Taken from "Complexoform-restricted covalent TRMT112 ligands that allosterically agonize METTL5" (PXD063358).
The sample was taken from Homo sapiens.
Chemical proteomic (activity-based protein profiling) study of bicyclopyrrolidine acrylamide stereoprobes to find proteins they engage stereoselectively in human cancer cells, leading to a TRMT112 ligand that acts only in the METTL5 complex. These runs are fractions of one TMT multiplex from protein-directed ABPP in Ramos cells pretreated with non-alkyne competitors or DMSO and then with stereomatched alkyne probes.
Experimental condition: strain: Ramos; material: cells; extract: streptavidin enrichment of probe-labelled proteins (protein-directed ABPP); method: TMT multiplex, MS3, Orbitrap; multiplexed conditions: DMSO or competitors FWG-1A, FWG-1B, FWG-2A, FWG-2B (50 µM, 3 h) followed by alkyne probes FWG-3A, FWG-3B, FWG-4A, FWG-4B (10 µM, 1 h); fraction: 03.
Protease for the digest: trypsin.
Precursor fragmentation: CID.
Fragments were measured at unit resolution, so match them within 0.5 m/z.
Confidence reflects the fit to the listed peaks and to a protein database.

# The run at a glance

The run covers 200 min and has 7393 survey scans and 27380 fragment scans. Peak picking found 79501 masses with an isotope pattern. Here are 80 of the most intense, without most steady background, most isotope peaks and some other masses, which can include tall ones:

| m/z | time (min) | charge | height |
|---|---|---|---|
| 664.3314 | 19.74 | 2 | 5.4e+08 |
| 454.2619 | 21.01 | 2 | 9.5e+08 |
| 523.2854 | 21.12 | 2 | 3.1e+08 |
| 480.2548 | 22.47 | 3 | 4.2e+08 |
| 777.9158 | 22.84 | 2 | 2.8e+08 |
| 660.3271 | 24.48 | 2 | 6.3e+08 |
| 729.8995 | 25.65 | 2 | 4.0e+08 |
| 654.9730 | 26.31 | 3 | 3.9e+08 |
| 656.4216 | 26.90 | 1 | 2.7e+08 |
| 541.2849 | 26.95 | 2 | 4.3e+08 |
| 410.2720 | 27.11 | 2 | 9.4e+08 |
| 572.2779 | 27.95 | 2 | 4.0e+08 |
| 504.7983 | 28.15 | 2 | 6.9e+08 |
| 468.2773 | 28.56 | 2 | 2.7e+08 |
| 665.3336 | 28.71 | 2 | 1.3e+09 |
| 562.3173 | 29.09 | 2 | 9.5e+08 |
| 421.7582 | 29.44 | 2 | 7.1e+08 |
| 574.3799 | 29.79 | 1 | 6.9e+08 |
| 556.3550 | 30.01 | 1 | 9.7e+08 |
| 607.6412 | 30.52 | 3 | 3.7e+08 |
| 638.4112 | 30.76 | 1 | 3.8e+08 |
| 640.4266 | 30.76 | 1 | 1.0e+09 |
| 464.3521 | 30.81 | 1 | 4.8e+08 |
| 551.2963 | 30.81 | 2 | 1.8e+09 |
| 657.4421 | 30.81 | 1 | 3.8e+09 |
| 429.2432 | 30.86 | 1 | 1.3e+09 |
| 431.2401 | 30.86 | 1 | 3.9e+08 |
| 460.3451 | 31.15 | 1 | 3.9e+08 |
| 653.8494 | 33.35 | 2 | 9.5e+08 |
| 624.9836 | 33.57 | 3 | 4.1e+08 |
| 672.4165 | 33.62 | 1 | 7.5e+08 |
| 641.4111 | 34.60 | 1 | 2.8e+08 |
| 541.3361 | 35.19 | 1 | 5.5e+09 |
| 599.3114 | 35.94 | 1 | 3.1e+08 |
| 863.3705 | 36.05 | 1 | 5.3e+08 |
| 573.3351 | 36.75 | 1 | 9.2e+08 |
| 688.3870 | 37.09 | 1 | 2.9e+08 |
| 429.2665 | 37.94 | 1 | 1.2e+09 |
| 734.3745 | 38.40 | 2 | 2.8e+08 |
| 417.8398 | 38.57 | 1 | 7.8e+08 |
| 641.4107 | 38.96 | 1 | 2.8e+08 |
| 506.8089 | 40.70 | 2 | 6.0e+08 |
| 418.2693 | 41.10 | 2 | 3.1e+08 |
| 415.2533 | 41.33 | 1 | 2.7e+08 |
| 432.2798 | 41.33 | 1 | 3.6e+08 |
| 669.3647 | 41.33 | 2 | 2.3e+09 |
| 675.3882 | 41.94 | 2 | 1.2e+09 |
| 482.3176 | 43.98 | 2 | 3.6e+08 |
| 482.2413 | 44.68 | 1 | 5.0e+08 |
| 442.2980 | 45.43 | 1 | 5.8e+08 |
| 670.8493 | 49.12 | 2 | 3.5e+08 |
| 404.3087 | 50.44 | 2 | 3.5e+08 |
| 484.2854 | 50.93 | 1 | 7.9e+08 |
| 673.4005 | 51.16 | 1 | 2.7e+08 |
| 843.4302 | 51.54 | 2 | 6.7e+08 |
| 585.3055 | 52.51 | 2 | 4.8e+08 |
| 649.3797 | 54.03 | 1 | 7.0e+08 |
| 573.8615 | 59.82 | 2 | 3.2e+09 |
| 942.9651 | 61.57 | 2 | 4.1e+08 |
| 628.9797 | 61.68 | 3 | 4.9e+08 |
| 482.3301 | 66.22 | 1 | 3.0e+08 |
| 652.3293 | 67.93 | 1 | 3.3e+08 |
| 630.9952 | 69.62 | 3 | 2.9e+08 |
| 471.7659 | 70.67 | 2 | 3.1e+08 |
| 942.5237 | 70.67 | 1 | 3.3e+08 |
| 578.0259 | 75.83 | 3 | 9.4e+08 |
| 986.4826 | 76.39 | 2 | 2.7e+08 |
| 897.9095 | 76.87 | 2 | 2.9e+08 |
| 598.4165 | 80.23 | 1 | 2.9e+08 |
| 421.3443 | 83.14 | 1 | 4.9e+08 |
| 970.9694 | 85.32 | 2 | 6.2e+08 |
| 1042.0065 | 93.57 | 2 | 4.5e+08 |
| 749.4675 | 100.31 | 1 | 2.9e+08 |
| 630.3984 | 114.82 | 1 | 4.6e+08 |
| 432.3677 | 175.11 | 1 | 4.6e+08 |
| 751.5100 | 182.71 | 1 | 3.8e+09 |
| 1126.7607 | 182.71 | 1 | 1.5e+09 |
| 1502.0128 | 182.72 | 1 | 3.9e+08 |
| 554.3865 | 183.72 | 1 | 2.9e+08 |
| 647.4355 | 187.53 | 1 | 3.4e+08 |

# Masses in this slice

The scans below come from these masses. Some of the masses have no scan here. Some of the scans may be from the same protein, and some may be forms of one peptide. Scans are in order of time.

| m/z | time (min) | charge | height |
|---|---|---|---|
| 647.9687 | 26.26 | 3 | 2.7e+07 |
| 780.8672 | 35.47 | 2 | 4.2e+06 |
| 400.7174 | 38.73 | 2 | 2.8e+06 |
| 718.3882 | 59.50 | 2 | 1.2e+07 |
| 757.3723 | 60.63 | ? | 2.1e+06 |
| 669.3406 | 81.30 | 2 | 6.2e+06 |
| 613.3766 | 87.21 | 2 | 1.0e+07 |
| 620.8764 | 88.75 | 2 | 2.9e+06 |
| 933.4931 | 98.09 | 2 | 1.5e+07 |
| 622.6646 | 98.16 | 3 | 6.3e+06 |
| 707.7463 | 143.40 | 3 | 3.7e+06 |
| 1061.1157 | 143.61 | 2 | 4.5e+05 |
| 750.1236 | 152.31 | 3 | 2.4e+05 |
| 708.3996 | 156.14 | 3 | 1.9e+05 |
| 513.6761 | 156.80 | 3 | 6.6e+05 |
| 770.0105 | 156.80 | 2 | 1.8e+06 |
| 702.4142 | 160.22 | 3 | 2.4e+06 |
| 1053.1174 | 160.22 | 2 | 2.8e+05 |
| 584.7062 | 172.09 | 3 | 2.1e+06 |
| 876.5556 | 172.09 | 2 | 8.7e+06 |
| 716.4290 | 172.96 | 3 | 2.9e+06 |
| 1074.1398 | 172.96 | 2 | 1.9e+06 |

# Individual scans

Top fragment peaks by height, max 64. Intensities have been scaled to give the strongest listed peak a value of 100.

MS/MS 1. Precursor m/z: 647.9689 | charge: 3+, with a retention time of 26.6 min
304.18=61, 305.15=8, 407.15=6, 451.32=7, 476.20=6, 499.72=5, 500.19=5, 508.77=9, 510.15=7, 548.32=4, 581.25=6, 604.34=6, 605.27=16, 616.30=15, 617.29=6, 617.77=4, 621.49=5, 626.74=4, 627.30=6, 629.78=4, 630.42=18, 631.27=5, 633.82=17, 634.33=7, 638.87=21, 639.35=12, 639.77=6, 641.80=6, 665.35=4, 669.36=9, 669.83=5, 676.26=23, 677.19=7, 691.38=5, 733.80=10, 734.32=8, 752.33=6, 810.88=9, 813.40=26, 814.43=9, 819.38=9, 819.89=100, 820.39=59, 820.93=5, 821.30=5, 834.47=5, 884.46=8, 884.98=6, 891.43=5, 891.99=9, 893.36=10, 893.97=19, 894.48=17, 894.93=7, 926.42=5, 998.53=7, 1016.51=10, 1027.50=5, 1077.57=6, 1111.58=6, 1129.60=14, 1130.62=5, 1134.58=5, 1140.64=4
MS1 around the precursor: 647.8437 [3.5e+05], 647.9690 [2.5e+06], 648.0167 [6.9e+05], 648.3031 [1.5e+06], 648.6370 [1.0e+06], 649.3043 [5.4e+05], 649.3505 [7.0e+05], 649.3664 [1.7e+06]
Fragment assignments:
304.18: y2
407.15: y7^2
476.20: y4
508.77: b6^2
605.27: y5
630.42: y11-H2O^2
633.82: b8^2
639.35: y11^2
665.35: b3
669.36: b9^2
676.26: y6
677.19: y6 isotope
733.80: b10^2
752.33: b4
810.88: b12-H2O^2
813.40: y7
814.43: y7 isotope
819.89: b12^2
884.46: b13^2
926.42: y8
998.53: b6-H2O
1016.51: b6
1027.50: y9
1111.58: b7-H2O
1129.60: b7
1130.62: b7 isotope
Candidate peptides:
1) [+304.2071]-EAC[+57.0215]SYTIHAEGDER - 99%
Protein: Malonate--CoA ligase ACSF3, mitochondrial (ACSF3, Q4G176)

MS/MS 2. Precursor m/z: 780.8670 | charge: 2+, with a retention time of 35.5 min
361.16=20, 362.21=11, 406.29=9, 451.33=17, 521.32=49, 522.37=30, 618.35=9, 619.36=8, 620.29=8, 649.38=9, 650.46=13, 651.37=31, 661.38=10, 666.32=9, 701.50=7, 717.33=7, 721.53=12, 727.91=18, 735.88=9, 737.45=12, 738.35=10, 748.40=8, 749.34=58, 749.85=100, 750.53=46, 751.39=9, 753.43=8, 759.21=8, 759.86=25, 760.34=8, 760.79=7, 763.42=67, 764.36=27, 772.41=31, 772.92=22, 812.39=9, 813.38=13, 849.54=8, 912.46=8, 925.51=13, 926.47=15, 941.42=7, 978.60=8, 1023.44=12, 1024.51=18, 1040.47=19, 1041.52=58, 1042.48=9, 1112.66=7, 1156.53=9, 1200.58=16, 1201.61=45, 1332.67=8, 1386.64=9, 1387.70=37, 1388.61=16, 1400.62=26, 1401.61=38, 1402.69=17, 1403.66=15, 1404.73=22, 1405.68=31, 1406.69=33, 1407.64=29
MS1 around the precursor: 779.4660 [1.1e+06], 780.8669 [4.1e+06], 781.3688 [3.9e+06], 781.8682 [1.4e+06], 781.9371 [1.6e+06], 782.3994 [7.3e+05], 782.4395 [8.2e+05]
Fragment assignments:
361.16: y3
406.29: b1
521.32: b2
649.38: b3
749.34: y6
812.39: b4
912.46: y7
925.51: b5
1023.44: y8-NH3
1040.47: y8
1200.58: b7
1386.64: b9
Candidate peptides:
1) [+304.2071]-TDQYLC[+57.0215]DADR - 99%
Protein: 5-taurinomethyluridine-[tRNA] synthase subunit MTO1, mitochondrial (MTO1, Q9Y2Z2)

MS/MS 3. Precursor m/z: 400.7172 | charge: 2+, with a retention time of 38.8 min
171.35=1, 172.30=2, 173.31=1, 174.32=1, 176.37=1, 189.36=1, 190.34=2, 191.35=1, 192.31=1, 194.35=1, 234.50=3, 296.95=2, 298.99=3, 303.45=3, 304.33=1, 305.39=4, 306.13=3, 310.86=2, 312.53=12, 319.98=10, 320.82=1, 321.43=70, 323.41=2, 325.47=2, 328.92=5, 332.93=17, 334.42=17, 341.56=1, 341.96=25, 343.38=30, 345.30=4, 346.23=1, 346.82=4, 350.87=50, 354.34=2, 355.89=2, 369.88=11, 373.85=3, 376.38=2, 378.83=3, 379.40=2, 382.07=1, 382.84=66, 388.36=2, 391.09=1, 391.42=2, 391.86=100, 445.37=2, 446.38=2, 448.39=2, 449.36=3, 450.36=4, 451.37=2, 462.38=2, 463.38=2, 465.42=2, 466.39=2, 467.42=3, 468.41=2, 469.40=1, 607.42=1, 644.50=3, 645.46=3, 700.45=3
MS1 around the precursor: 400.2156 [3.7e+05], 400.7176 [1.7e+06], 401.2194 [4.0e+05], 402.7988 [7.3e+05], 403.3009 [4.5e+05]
Fragment assignments: no assignments
Candidate peptides: no reliable match

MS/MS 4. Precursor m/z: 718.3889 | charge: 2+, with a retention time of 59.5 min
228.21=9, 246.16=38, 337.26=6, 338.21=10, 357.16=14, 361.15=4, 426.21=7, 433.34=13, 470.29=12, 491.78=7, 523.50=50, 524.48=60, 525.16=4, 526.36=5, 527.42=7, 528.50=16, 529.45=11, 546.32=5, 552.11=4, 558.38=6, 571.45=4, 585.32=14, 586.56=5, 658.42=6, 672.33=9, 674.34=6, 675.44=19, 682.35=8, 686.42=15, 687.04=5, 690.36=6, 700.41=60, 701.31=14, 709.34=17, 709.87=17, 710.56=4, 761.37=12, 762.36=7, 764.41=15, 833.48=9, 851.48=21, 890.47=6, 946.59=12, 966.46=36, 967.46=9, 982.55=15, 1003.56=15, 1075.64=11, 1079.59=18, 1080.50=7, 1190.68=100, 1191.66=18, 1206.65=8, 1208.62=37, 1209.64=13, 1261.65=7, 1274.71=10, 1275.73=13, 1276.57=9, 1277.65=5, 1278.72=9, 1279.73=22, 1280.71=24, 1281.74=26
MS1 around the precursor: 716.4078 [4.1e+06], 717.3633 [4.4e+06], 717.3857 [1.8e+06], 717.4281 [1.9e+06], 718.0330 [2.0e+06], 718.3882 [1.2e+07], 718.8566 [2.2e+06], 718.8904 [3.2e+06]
Fragment assignments:
228.21: y2-H2O
246.16: y2
361.15: y3
433.34: b1
528.50: b2-H2O
546.32: b2
585.32: y5-H2O
658.42: b3-NH3
674.34: y6
675.44: b3
709.34: parent-H2O^2
761.37: y7
833.48: b5
890.47: y8
946.59: b6
1003.56: y9
1075.64: b7
1190.68: b8
1191.66: b8 isotope
1261.65: b9
Candidate peptides:
1) [+304.2071]-QLESAIEDAR - 99%
Protein: Outer dense fiber protein 2 (ODF2, Q5BJF6)

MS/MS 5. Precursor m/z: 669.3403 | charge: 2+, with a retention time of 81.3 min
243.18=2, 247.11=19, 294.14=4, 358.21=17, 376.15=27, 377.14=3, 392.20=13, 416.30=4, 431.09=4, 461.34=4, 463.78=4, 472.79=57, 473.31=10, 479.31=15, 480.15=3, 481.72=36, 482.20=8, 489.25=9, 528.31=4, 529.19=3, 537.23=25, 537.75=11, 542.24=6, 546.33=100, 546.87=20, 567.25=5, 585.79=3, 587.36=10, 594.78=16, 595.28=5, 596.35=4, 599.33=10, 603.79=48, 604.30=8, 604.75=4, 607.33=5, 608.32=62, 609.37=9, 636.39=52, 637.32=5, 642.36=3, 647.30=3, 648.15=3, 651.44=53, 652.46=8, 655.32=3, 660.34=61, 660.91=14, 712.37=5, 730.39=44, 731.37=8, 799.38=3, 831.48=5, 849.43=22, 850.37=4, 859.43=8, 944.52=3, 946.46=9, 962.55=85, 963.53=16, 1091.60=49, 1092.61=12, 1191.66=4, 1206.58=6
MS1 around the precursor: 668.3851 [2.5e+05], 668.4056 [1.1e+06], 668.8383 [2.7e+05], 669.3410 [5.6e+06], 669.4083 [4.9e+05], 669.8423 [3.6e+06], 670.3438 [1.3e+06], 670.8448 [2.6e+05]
Fragment assignments:
247.11: y2
358.21: y3-H2O
376.15: y3
377.14: y3 isotope
392.20: b1
461.34: b2-H2O
479.31: b2
480.15: b2 isotope
489.25: y4
608.32: b3
609.37: b3 isotope
647.30: b4-H2O
655.32: y6-H2O
660.34: parent-H2O^2
712.37: y7-H2O
730.39: y7
731.37: y7 isotope
831.48: b6-H2O
849.43: b6
850.37: b6 isotope
859.43: y8
944.52: b7-H2O
946.46: y9
962.55: b7
963.53: b7 isotope
1091.60: b8
1092.61: b8 isotope
1206.58: b9
Candidate peptides:
1) [+304.2071]-SSEGPSLEDL - 99%
Protein: Centromere protein M (CENPM, Q9NSP4)

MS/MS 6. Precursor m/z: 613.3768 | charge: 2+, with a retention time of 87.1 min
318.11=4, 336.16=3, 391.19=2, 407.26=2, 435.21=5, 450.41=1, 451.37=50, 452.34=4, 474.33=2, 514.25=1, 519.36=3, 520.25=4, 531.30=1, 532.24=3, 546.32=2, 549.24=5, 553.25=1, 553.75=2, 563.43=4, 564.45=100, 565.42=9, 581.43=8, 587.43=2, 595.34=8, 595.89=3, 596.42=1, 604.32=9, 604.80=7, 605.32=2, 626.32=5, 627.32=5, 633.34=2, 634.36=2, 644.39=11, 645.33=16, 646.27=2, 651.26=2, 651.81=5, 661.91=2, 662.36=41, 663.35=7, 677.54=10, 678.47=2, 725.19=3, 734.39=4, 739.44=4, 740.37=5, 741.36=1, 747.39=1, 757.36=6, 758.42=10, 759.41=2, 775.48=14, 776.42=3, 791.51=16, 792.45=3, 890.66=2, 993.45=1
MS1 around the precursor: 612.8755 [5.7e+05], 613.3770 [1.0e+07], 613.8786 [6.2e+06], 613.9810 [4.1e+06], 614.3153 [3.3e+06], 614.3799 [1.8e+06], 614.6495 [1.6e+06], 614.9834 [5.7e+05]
Fragment assignments:
318.11: b3-H2O
336.16: b3
435.21: b4
451.37: y1
452.34: y1 isotope
519.36: y6^2
531.30: b5-H2O
532.24: b5-NH3
549.24: b5
564.45: y2
565.42: y2 isotope
604.32: parent-H2O^2
634.36: a6
644.39: b6-H2O
645.33: b6-NH3
646.27: b6-NH3 isotope
662.36: b6
663.35: b6 isotope
677.54: y3
678.47: y3 isotope
757.36: b7-H2O
758.42: b7-NH3
759.41: b7-NH3 isotope
775.48: b7
776.42: b7 isotope
791.51: y4
792.45: y4 isotope
890.66: y5
Candidate peptides:
1) STFVNILK[+304.2071] - 99%
Protein: Deoxycytidine kinase (DCK, P27707)

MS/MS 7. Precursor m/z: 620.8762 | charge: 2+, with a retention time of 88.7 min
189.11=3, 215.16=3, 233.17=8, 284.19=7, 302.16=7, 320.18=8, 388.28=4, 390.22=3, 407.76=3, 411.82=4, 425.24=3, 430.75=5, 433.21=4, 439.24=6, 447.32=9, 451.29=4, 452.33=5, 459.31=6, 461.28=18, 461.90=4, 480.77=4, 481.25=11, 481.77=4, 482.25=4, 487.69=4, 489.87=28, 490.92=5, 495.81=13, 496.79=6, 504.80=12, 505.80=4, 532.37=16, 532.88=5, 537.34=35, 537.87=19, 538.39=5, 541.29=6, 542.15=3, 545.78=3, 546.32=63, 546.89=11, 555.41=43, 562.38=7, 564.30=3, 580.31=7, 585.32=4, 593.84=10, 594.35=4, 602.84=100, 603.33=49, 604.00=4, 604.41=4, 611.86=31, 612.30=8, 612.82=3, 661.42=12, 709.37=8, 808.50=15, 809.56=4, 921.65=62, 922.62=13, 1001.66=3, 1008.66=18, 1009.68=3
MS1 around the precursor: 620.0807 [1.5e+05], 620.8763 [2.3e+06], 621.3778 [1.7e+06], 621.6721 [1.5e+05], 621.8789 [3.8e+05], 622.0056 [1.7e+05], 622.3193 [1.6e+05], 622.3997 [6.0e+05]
Fragment assignments:
215.16: y2-H2O
233.17: y2
302.16: y3-H2O
320.18: y3
433.21: y4
461.28: b5^2
504.80: b6^2
532.37: b2
555.41: b7^2
580.31: y5
611.86: parent-H2O^2
661.42: b3
709.37: y6
808.50: b4
809.56: b4 isotope
921.65: b5
922.62: b5 isotope
1008.66: b6
1009.68: b6 isotope
Candidate peptides:
1) VK[+304.2071]EFLSTL - 99%
Protein: Deoxycytidine kinase (DCK, P27707)

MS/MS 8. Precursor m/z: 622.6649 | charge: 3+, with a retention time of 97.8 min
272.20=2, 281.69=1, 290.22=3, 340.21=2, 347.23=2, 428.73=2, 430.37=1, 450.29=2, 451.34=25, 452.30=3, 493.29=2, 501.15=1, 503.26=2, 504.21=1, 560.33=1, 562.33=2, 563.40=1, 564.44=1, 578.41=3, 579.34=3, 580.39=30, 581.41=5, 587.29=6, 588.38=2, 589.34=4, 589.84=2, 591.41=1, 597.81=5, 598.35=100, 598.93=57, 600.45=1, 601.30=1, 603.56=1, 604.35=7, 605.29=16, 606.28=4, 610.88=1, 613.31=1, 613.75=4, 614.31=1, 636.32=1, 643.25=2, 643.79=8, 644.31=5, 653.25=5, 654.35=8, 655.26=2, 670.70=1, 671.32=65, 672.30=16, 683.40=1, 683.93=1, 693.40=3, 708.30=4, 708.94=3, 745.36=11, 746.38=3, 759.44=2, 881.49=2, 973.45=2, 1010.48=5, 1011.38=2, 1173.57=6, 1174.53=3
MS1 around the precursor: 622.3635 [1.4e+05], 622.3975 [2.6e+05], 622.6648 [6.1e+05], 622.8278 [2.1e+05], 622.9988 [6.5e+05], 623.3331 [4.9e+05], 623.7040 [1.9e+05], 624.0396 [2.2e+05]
Fragment assignments:
428.73: y4^2
451.34: y1
452.30: y1 isotope
578.41: b10-H2O^2
580.39: y2
581.41: y2 isotope
587.29: b10^2
589.34: y7-H2O^2
598.35: y7^2
643.79: b11^2
653.25: b6-H2O
671.32: b6
672.30: b6 isotope
693.40: y3
708.30: b12^2
881.49: b8
1010.48: b9
1011.38: b9 isotope
1173.57: b10
1174.53: b10 isotope
Candidate peptides:
1) NEEQGIPLEYLEK[+304.2071] - 99%
Protein: Deoxycytidine kinase (DCK, P27707)

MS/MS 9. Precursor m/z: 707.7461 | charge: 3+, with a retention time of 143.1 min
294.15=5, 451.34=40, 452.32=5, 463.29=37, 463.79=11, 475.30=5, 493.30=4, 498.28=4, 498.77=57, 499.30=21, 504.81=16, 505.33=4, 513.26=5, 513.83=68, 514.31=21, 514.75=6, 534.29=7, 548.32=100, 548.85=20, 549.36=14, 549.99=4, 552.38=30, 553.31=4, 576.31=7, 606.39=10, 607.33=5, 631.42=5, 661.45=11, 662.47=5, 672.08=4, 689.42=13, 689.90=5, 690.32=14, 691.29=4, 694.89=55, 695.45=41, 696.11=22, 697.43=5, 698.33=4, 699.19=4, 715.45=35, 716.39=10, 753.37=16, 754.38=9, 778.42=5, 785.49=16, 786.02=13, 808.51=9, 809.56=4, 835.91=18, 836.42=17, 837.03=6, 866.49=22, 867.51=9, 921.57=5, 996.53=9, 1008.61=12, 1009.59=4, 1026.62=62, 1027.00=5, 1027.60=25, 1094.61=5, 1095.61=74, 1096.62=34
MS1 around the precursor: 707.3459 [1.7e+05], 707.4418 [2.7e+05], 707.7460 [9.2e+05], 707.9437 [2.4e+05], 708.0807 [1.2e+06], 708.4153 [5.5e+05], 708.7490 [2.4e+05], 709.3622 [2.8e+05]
Fragment assignments:
451.34: y1
452.32: y1 isotope
463.29: b5^2
498.77: b6^2
504.81: y6-H2O^2
513.83: y6^2
534.29: y2-H2O
548.32: b7^2
552.38: y2
553.31: y2 isotope
631.42: b3
694.89: b10-H2O^2
697.43: y3-H2O
715.45: y3
716.39: y3 isotope
778.42: b4
785.49: b11^2
835.91: b12^2
996.53: b6
1008.61: y6-H2O
1026.62: y6
1095.61: b7
1096.62: b7 isotope
Candidate peptides:
1) [+304.2071]-INVFM[+15.9949]AVPTIYTK[+304.2071] - 99%
Protein: Malonate--CoA ligase ACSF3, mitochondrial (ACSF3, Q4G176)

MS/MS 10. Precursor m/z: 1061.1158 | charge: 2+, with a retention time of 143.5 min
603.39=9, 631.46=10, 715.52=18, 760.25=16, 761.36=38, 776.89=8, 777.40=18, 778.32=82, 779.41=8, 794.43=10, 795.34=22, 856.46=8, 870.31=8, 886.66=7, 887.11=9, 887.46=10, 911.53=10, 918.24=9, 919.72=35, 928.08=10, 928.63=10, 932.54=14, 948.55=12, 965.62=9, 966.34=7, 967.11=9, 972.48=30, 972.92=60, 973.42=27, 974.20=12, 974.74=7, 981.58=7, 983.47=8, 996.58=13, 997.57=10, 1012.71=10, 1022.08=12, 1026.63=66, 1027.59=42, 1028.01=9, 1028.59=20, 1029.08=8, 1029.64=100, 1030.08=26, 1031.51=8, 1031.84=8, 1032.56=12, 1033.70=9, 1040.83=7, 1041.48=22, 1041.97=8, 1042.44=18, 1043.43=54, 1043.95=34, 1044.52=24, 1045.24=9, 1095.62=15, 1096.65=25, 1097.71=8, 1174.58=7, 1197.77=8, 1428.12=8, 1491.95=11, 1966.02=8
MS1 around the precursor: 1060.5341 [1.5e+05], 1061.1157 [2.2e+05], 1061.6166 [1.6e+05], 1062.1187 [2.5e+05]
Same neutral mass as scan 9, in a different charge state and at about the same time. The peaks in common include that scan's b3, b4, b6, b7, y3 and y6.
Fragment assignments:
603.39: a3
631.46: b3
715.52: y3
761.36: b4-NH3
778.32: b4
779.41: b4 isotope
911.53: y5-H2O
996.58: b6
997.57: b6 isotope
1026.63: y6
1027.59: y6 isotope
1095.62: b7
1174.58: b8-H2O
Candidate peptides:
1) [+304.2071]-INVFM[+15.9949]AVPTIYTK[+304.2071] - 99%
Protein: Malonate--CoA ligase ACSF3, mitochondrial (ACSF3, Q4G176)

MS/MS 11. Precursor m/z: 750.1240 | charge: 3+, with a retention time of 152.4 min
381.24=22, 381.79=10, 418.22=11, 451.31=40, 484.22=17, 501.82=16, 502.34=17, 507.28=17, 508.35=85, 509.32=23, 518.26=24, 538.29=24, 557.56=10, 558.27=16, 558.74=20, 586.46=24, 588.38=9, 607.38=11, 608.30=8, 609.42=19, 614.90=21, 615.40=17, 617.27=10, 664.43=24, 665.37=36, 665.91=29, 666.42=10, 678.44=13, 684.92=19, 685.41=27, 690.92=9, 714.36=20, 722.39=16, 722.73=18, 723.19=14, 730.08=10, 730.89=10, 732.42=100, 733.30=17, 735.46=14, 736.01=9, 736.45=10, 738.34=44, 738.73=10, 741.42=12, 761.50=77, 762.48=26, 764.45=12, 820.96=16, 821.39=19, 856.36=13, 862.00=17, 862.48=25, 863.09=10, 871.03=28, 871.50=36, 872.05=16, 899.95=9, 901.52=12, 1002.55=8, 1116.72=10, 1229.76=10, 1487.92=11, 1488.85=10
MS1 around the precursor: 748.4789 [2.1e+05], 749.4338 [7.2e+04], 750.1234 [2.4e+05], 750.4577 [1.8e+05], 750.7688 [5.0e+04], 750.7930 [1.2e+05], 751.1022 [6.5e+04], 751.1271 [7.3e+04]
Fragment assignments:
381.24: y5^2
451.31: y1
501.82: y8-H2O^2 or b6^2
508.35: y2
509.32: y2 isotope
607.38: y3
614.90: b8^2 or y10-H2O^2
664.43: y4
665.37: b9^2
678.44: b3
684.92: b10-H2O^2
735.46: b11-H2O^2
761.50: y5
762.48: y5 isotope
821.39: b13^2
862.00: b14-H2O^2
862.48: y6
871.03: b14^2
901.52: y7-H2O
1002.55: b6 or y8-H2O
1229.76: y10-NH3
1487.92: b11
1488.85: b11 isotope
Candidate peptides:
1) [+304.2071]-M[+15.9949]LLPNILLTGTPGVGK[+304.2071] - 99%
Protein: Adenylate kinase isoenzyme 6 (AK6, Q9Y3D8)

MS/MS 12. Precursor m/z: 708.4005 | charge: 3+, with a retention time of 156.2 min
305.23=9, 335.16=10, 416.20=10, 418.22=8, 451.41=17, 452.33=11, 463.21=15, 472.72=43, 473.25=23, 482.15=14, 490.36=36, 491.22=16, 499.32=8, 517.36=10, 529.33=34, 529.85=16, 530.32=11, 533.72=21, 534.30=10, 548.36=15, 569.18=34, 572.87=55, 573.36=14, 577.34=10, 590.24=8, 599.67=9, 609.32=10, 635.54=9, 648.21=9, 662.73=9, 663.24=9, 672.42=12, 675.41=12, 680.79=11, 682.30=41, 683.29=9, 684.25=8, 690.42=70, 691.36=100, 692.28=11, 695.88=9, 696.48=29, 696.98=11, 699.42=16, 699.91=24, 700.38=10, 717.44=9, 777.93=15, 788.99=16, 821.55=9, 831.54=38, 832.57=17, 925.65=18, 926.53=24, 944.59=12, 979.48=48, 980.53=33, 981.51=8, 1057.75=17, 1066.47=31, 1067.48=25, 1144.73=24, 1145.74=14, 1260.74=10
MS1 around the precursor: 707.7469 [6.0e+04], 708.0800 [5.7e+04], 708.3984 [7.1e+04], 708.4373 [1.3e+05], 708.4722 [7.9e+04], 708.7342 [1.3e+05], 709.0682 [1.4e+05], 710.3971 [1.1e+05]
Fragment assignments:
335.16: y2
418.22: b1
482.15: y3
490.36: y8^2
499.32: b2-H2O
517.36: b2
529.33: b7^2
533.72: y9^2
569.18: y4
572.87: b8^2
590.24: y10^2
682.30: y5
683.29: y5 isotope
717.44: b4
777.93: b12^2
821.55: b13^2
831.54: b5
832.57: b5 isotope
944.59: b6
979.48: y8
980.53: y8 isotope
1057.75: b7
1066.47: y9
1067.48: y9 isotope
1144.73: b8
1145.74: b8 isotope
Candidate peptides:
1) [+304.2071]-LVSLNLLSPTVLSM[+15.9949]C[+57.0215]R - 99%
Protein: Alpha-ketoglutarate-dependent dioxygenase alkB homolog 4 (ALKBH4, Q9NXW9)

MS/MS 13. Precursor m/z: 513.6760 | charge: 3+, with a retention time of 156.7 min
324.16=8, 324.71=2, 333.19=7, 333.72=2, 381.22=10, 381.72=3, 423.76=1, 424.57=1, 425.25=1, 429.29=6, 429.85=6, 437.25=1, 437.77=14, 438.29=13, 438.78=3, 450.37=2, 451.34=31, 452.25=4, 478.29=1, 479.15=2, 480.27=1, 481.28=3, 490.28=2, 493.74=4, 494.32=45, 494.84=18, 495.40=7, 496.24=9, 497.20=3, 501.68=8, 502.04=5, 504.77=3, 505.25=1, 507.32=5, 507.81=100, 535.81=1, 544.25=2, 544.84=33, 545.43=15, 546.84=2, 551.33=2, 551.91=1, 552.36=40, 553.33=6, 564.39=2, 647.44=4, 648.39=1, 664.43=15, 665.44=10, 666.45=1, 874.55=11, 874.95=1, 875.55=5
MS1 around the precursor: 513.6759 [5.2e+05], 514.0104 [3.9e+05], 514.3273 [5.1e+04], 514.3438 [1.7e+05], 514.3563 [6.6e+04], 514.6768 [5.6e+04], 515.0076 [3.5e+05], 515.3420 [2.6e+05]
Fragment assignments:
437.77: b5^2
451.34: y1
452.25: y1 isotope
494.32: b6^2
507.81: parent-H2O^3
544.84: b7^2
552.36: y2
553.33: y2 isotope
664.43: b3
665.44: y3
666.45: y3 isotope
874.55: b5
Candidate peptides:
1) [+304.2071]-VLFPLLTK[+304.2071] - 98%
Protein: Golgi-specific brefeldin A-resistance guanine nucleotide exchange factor 1 (GBF1, Q92538)

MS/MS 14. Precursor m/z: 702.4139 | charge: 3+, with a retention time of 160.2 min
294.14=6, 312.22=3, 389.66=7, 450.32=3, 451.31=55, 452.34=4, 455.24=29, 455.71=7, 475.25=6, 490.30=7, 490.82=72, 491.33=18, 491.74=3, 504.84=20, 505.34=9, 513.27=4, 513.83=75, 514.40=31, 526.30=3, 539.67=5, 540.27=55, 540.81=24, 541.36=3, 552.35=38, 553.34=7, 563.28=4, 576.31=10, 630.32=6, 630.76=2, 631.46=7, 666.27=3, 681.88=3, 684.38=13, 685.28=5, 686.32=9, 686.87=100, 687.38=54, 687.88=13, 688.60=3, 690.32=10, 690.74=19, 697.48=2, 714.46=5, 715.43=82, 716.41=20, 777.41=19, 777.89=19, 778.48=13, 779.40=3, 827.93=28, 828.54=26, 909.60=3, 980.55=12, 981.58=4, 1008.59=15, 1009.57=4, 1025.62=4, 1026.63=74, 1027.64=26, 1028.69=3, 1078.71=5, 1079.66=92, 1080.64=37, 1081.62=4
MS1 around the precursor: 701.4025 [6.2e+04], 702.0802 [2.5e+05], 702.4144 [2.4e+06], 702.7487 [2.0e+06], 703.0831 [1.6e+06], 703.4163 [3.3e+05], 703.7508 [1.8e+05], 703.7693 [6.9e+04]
Relative to scan 9, this peptide measures about 16.00 Da lighter. Shared peaks include that scan's b3, y1, y2, y3, y6 and y6^2. Shifted by that mass, divided by the ion's charge: that scan's b5^2 to 455.24, b6 to 980.55, b6^2 to 490.82, b7 to 1079.66, b7^2 to 540.27.
Fragment assignments:
451.31: y1
452.34: y1 isotope
455.24: b5^2
490.82: b6^2
504.84: y6-H2O^2
513.83: y6^2
540.27: b7^2
552.35: y2
553.34: y2 isotope
563.28: y7^2
630.32: b9-H2O^2
631.46: b3
686.87: b10-H2O^2
697.48: y3-H2O
715.43: y3
716.41: y3 isotope
777.41: b11^2
827.93: b12^2
828.54: y4
909.60: b5
980.55: b6
981.58: b6 isotope
1008.59: y6-H2O
1026.63: y6
1027.64: y6 isotope
1079.66: b7
1080.64: b7 isotope
Candidate peptides:
1) [+304.2071]-INVFMAVPTIYTK[+304.2071] - 99%
Protein: Malonate--CoA ligase ACSF3, mitochondrial (ACSF3, Q4G176)

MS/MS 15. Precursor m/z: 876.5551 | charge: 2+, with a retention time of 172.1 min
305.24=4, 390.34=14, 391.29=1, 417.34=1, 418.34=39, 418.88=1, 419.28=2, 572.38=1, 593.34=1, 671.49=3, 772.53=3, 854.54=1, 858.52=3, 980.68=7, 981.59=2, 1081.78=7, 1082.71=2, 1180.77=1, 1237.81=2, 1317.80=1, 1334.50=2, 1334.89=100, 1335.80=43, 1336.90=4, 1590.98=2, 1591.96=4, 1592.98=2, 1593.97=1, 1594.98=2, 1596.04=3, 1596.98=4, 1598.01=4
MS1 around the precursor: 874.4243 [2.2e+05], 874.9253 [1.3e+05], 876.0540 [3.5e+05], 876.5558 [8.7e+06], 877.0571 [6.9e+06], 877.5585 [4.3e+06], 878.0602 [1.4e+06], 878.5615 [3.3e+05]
Fragment assignments:
390.34: a1
418.34: b1
572.38: b3
671.49: b4
772.53: b5
980.68: y9
981.59: y9 isotope
1081.78: y10
1082.71: y10 isotope
1180.77: y11
1317.80: y13-NH3
1334.89: y13
1335.80: y13 isotope
Candidate peptides:
1) [+304.2071]-IPGVTPAAIINLLR - 90%
Protein: 5-taurinomethyluridine-[tRNA] synthase subunit MTO1, mitochondrial (MTO1, Q9Y2Z2)

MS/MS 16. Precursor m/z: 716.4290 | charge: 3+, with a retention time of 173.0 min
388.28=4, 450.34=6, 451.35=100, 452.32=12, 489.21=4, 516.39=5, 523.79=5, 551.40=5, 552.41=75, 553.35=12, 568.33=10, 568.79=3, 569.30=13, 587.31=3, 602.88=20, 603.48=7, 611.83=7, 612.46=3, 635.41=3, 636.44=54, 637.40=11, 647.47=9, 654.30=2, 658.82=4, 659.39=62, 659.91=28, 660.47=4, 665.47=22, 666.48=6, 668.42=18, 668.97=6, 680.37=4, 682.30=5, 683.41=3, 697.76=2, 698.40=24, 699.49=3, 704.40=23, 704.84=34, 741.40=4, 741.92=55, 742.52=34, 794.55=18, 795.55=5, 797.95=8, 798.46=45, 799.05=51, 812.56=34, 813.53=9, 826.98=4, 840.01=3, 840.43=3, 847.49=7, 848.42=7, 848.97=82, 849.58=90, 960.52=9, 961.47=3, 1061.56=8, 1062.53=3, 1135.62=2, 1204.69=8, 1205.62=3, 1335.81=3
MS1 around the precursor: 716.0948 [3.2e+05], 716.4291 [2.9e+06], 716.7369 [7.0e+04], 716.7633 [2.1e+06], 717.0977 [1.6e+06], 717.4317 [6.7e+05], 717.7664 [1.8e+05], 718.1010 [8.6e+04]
Fragment assignments:
451.35: y1
523.79: b7-H2O^2
552.41: y2
553.35: y2 isotope
568.33: b8^2
602.88: b9-H2O^2
611.83: b9^2
636.44: b3
637.40: b3 isotope
647.47: y3-H2O
659.39: y9^2
665.47: y3
666.48: y3 isotope
668.42: b10^2
741.92: b11^2
794.55: y4-H2O
798.46: b12^2
812.56: y4
813.53: y4 isotope
848.97: b13^2 or y13^2
1135.62: b8
1204.69: b9-H2O
1205.62: b9-H2O isotope
1335.81: b10
Candidate peptides:
1) [+304.2071]-FAIPPSFASIFLTK[+304.2071] - 99%
Protein: Immunoglobulin heavy constant mu (IGHM, P01871) (or a close relative)

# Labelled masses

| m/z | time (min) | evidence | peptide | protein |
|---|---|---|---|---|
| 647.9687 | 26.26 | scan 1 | [+304.2071]-EAC[+57.0215]SYTIHAEGDER | ACSF3 |
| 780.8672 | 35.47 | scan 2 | [+304.2071]-TDQYLC[+57.0215]DADR | MTO1 |
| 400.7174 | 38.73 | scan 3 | no label | - |
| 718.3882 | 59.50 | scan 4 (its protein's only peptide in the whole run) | [+304.2071]-QLESAIEDAR | ODF2 (rests on one peptide) |
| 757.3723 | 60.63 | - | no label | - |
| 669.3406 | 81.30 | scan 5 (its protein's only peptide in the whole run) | [+304.2071]-SSEGPSLEDL | CENPM (rests on one peptide) |
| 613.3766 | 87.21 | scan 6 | STFVNILK[+304.2071] | DCK |
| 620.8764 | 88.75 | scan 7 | VK[+304.2071]EFLSTL | DCK |
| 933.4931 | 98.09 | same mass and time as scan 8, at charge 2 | NEEQGIPLEYLEK[+304.2071] | DCK |
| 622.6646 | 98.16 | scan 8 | NEEQGIPLEYLEK[+304.2071] | DCK |
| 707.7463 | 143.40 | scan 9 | [+304.2071]-INVFM[+15.9949]AVPTIYTK[+304.2071] | ACSF3 |
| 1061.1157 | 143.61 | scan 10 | [+304.2071]-INVFM[+15.9949]AVPTIYTK[+304.2071] | ACSF3 |
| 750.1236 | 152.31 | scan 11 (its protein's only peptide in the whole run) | [+304.2071]-M[+15.9949]LLPNILLTGTPGVGK[+304.2071] | AK6 (rests on one peptide) |
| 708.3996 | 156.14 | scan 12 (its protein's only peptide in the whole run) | [+304.2071]-LVSLNLLSPTVLSM[+15.9949]C[+57.0215]R | ALKBH4 (rests on one peptide) |
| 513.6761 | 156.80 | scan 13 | [+304.2071]-VLFPLLTK[+304.2071] | GBF1 |
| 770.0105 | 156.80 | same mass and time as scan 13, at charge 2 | [+304.2071]-VLFPLLTK[+304.2071] | GBF1 |
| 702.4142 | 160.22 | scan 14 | [+304.2071]-INVFMAVPTIYTK[+304.2071] | ACSF3 |
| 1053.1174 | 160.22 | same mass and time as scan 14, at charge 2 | [+304.2071]-INVFMAVPTIYTK[+304.2071] | ACSF3 |
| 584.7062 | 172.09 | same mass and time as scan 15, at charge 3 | [+304.2071]-IPGVTPAAIINLLR | MTO1 |
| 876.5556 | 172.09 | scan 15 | [+304.2071]-IPGVTPAAIINLLR | MTO1 |
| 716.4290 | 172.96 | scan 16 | [+304.2071]-FAIPPSFASIFLTK[+304.2071] | IGHM (or a close relative) |
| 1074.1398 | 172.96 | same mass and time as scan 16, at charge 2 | [+304.2071]-FAIPPSFASIFLTK[+304.2071] | IGHM (or a close relative) |

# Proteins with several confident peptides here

- Scans 1, 9, 10 and 14: 2 peptides of Malonate--CoA ligase ACSF3, mitochondrial (ACSF3, Q4G176). These scans cover residues 287-299 and 397-410 of its 576 residues.
- Scans 2 and 15: 2 peptides of 5-taurinomethyluridine-[tRNA] synthase subunit MTO1, mitochondrial (MTO1, Q9Y2Z2). These scans cover residues 671-684 and 702-711 of its 717 residues.
- Scans 6, 7 and 8: 3 peptides of Deoxycytidine kinase (DCK, P27707). These scans cover residues 35-42, 195-207 and 253-260 of its 260 residues.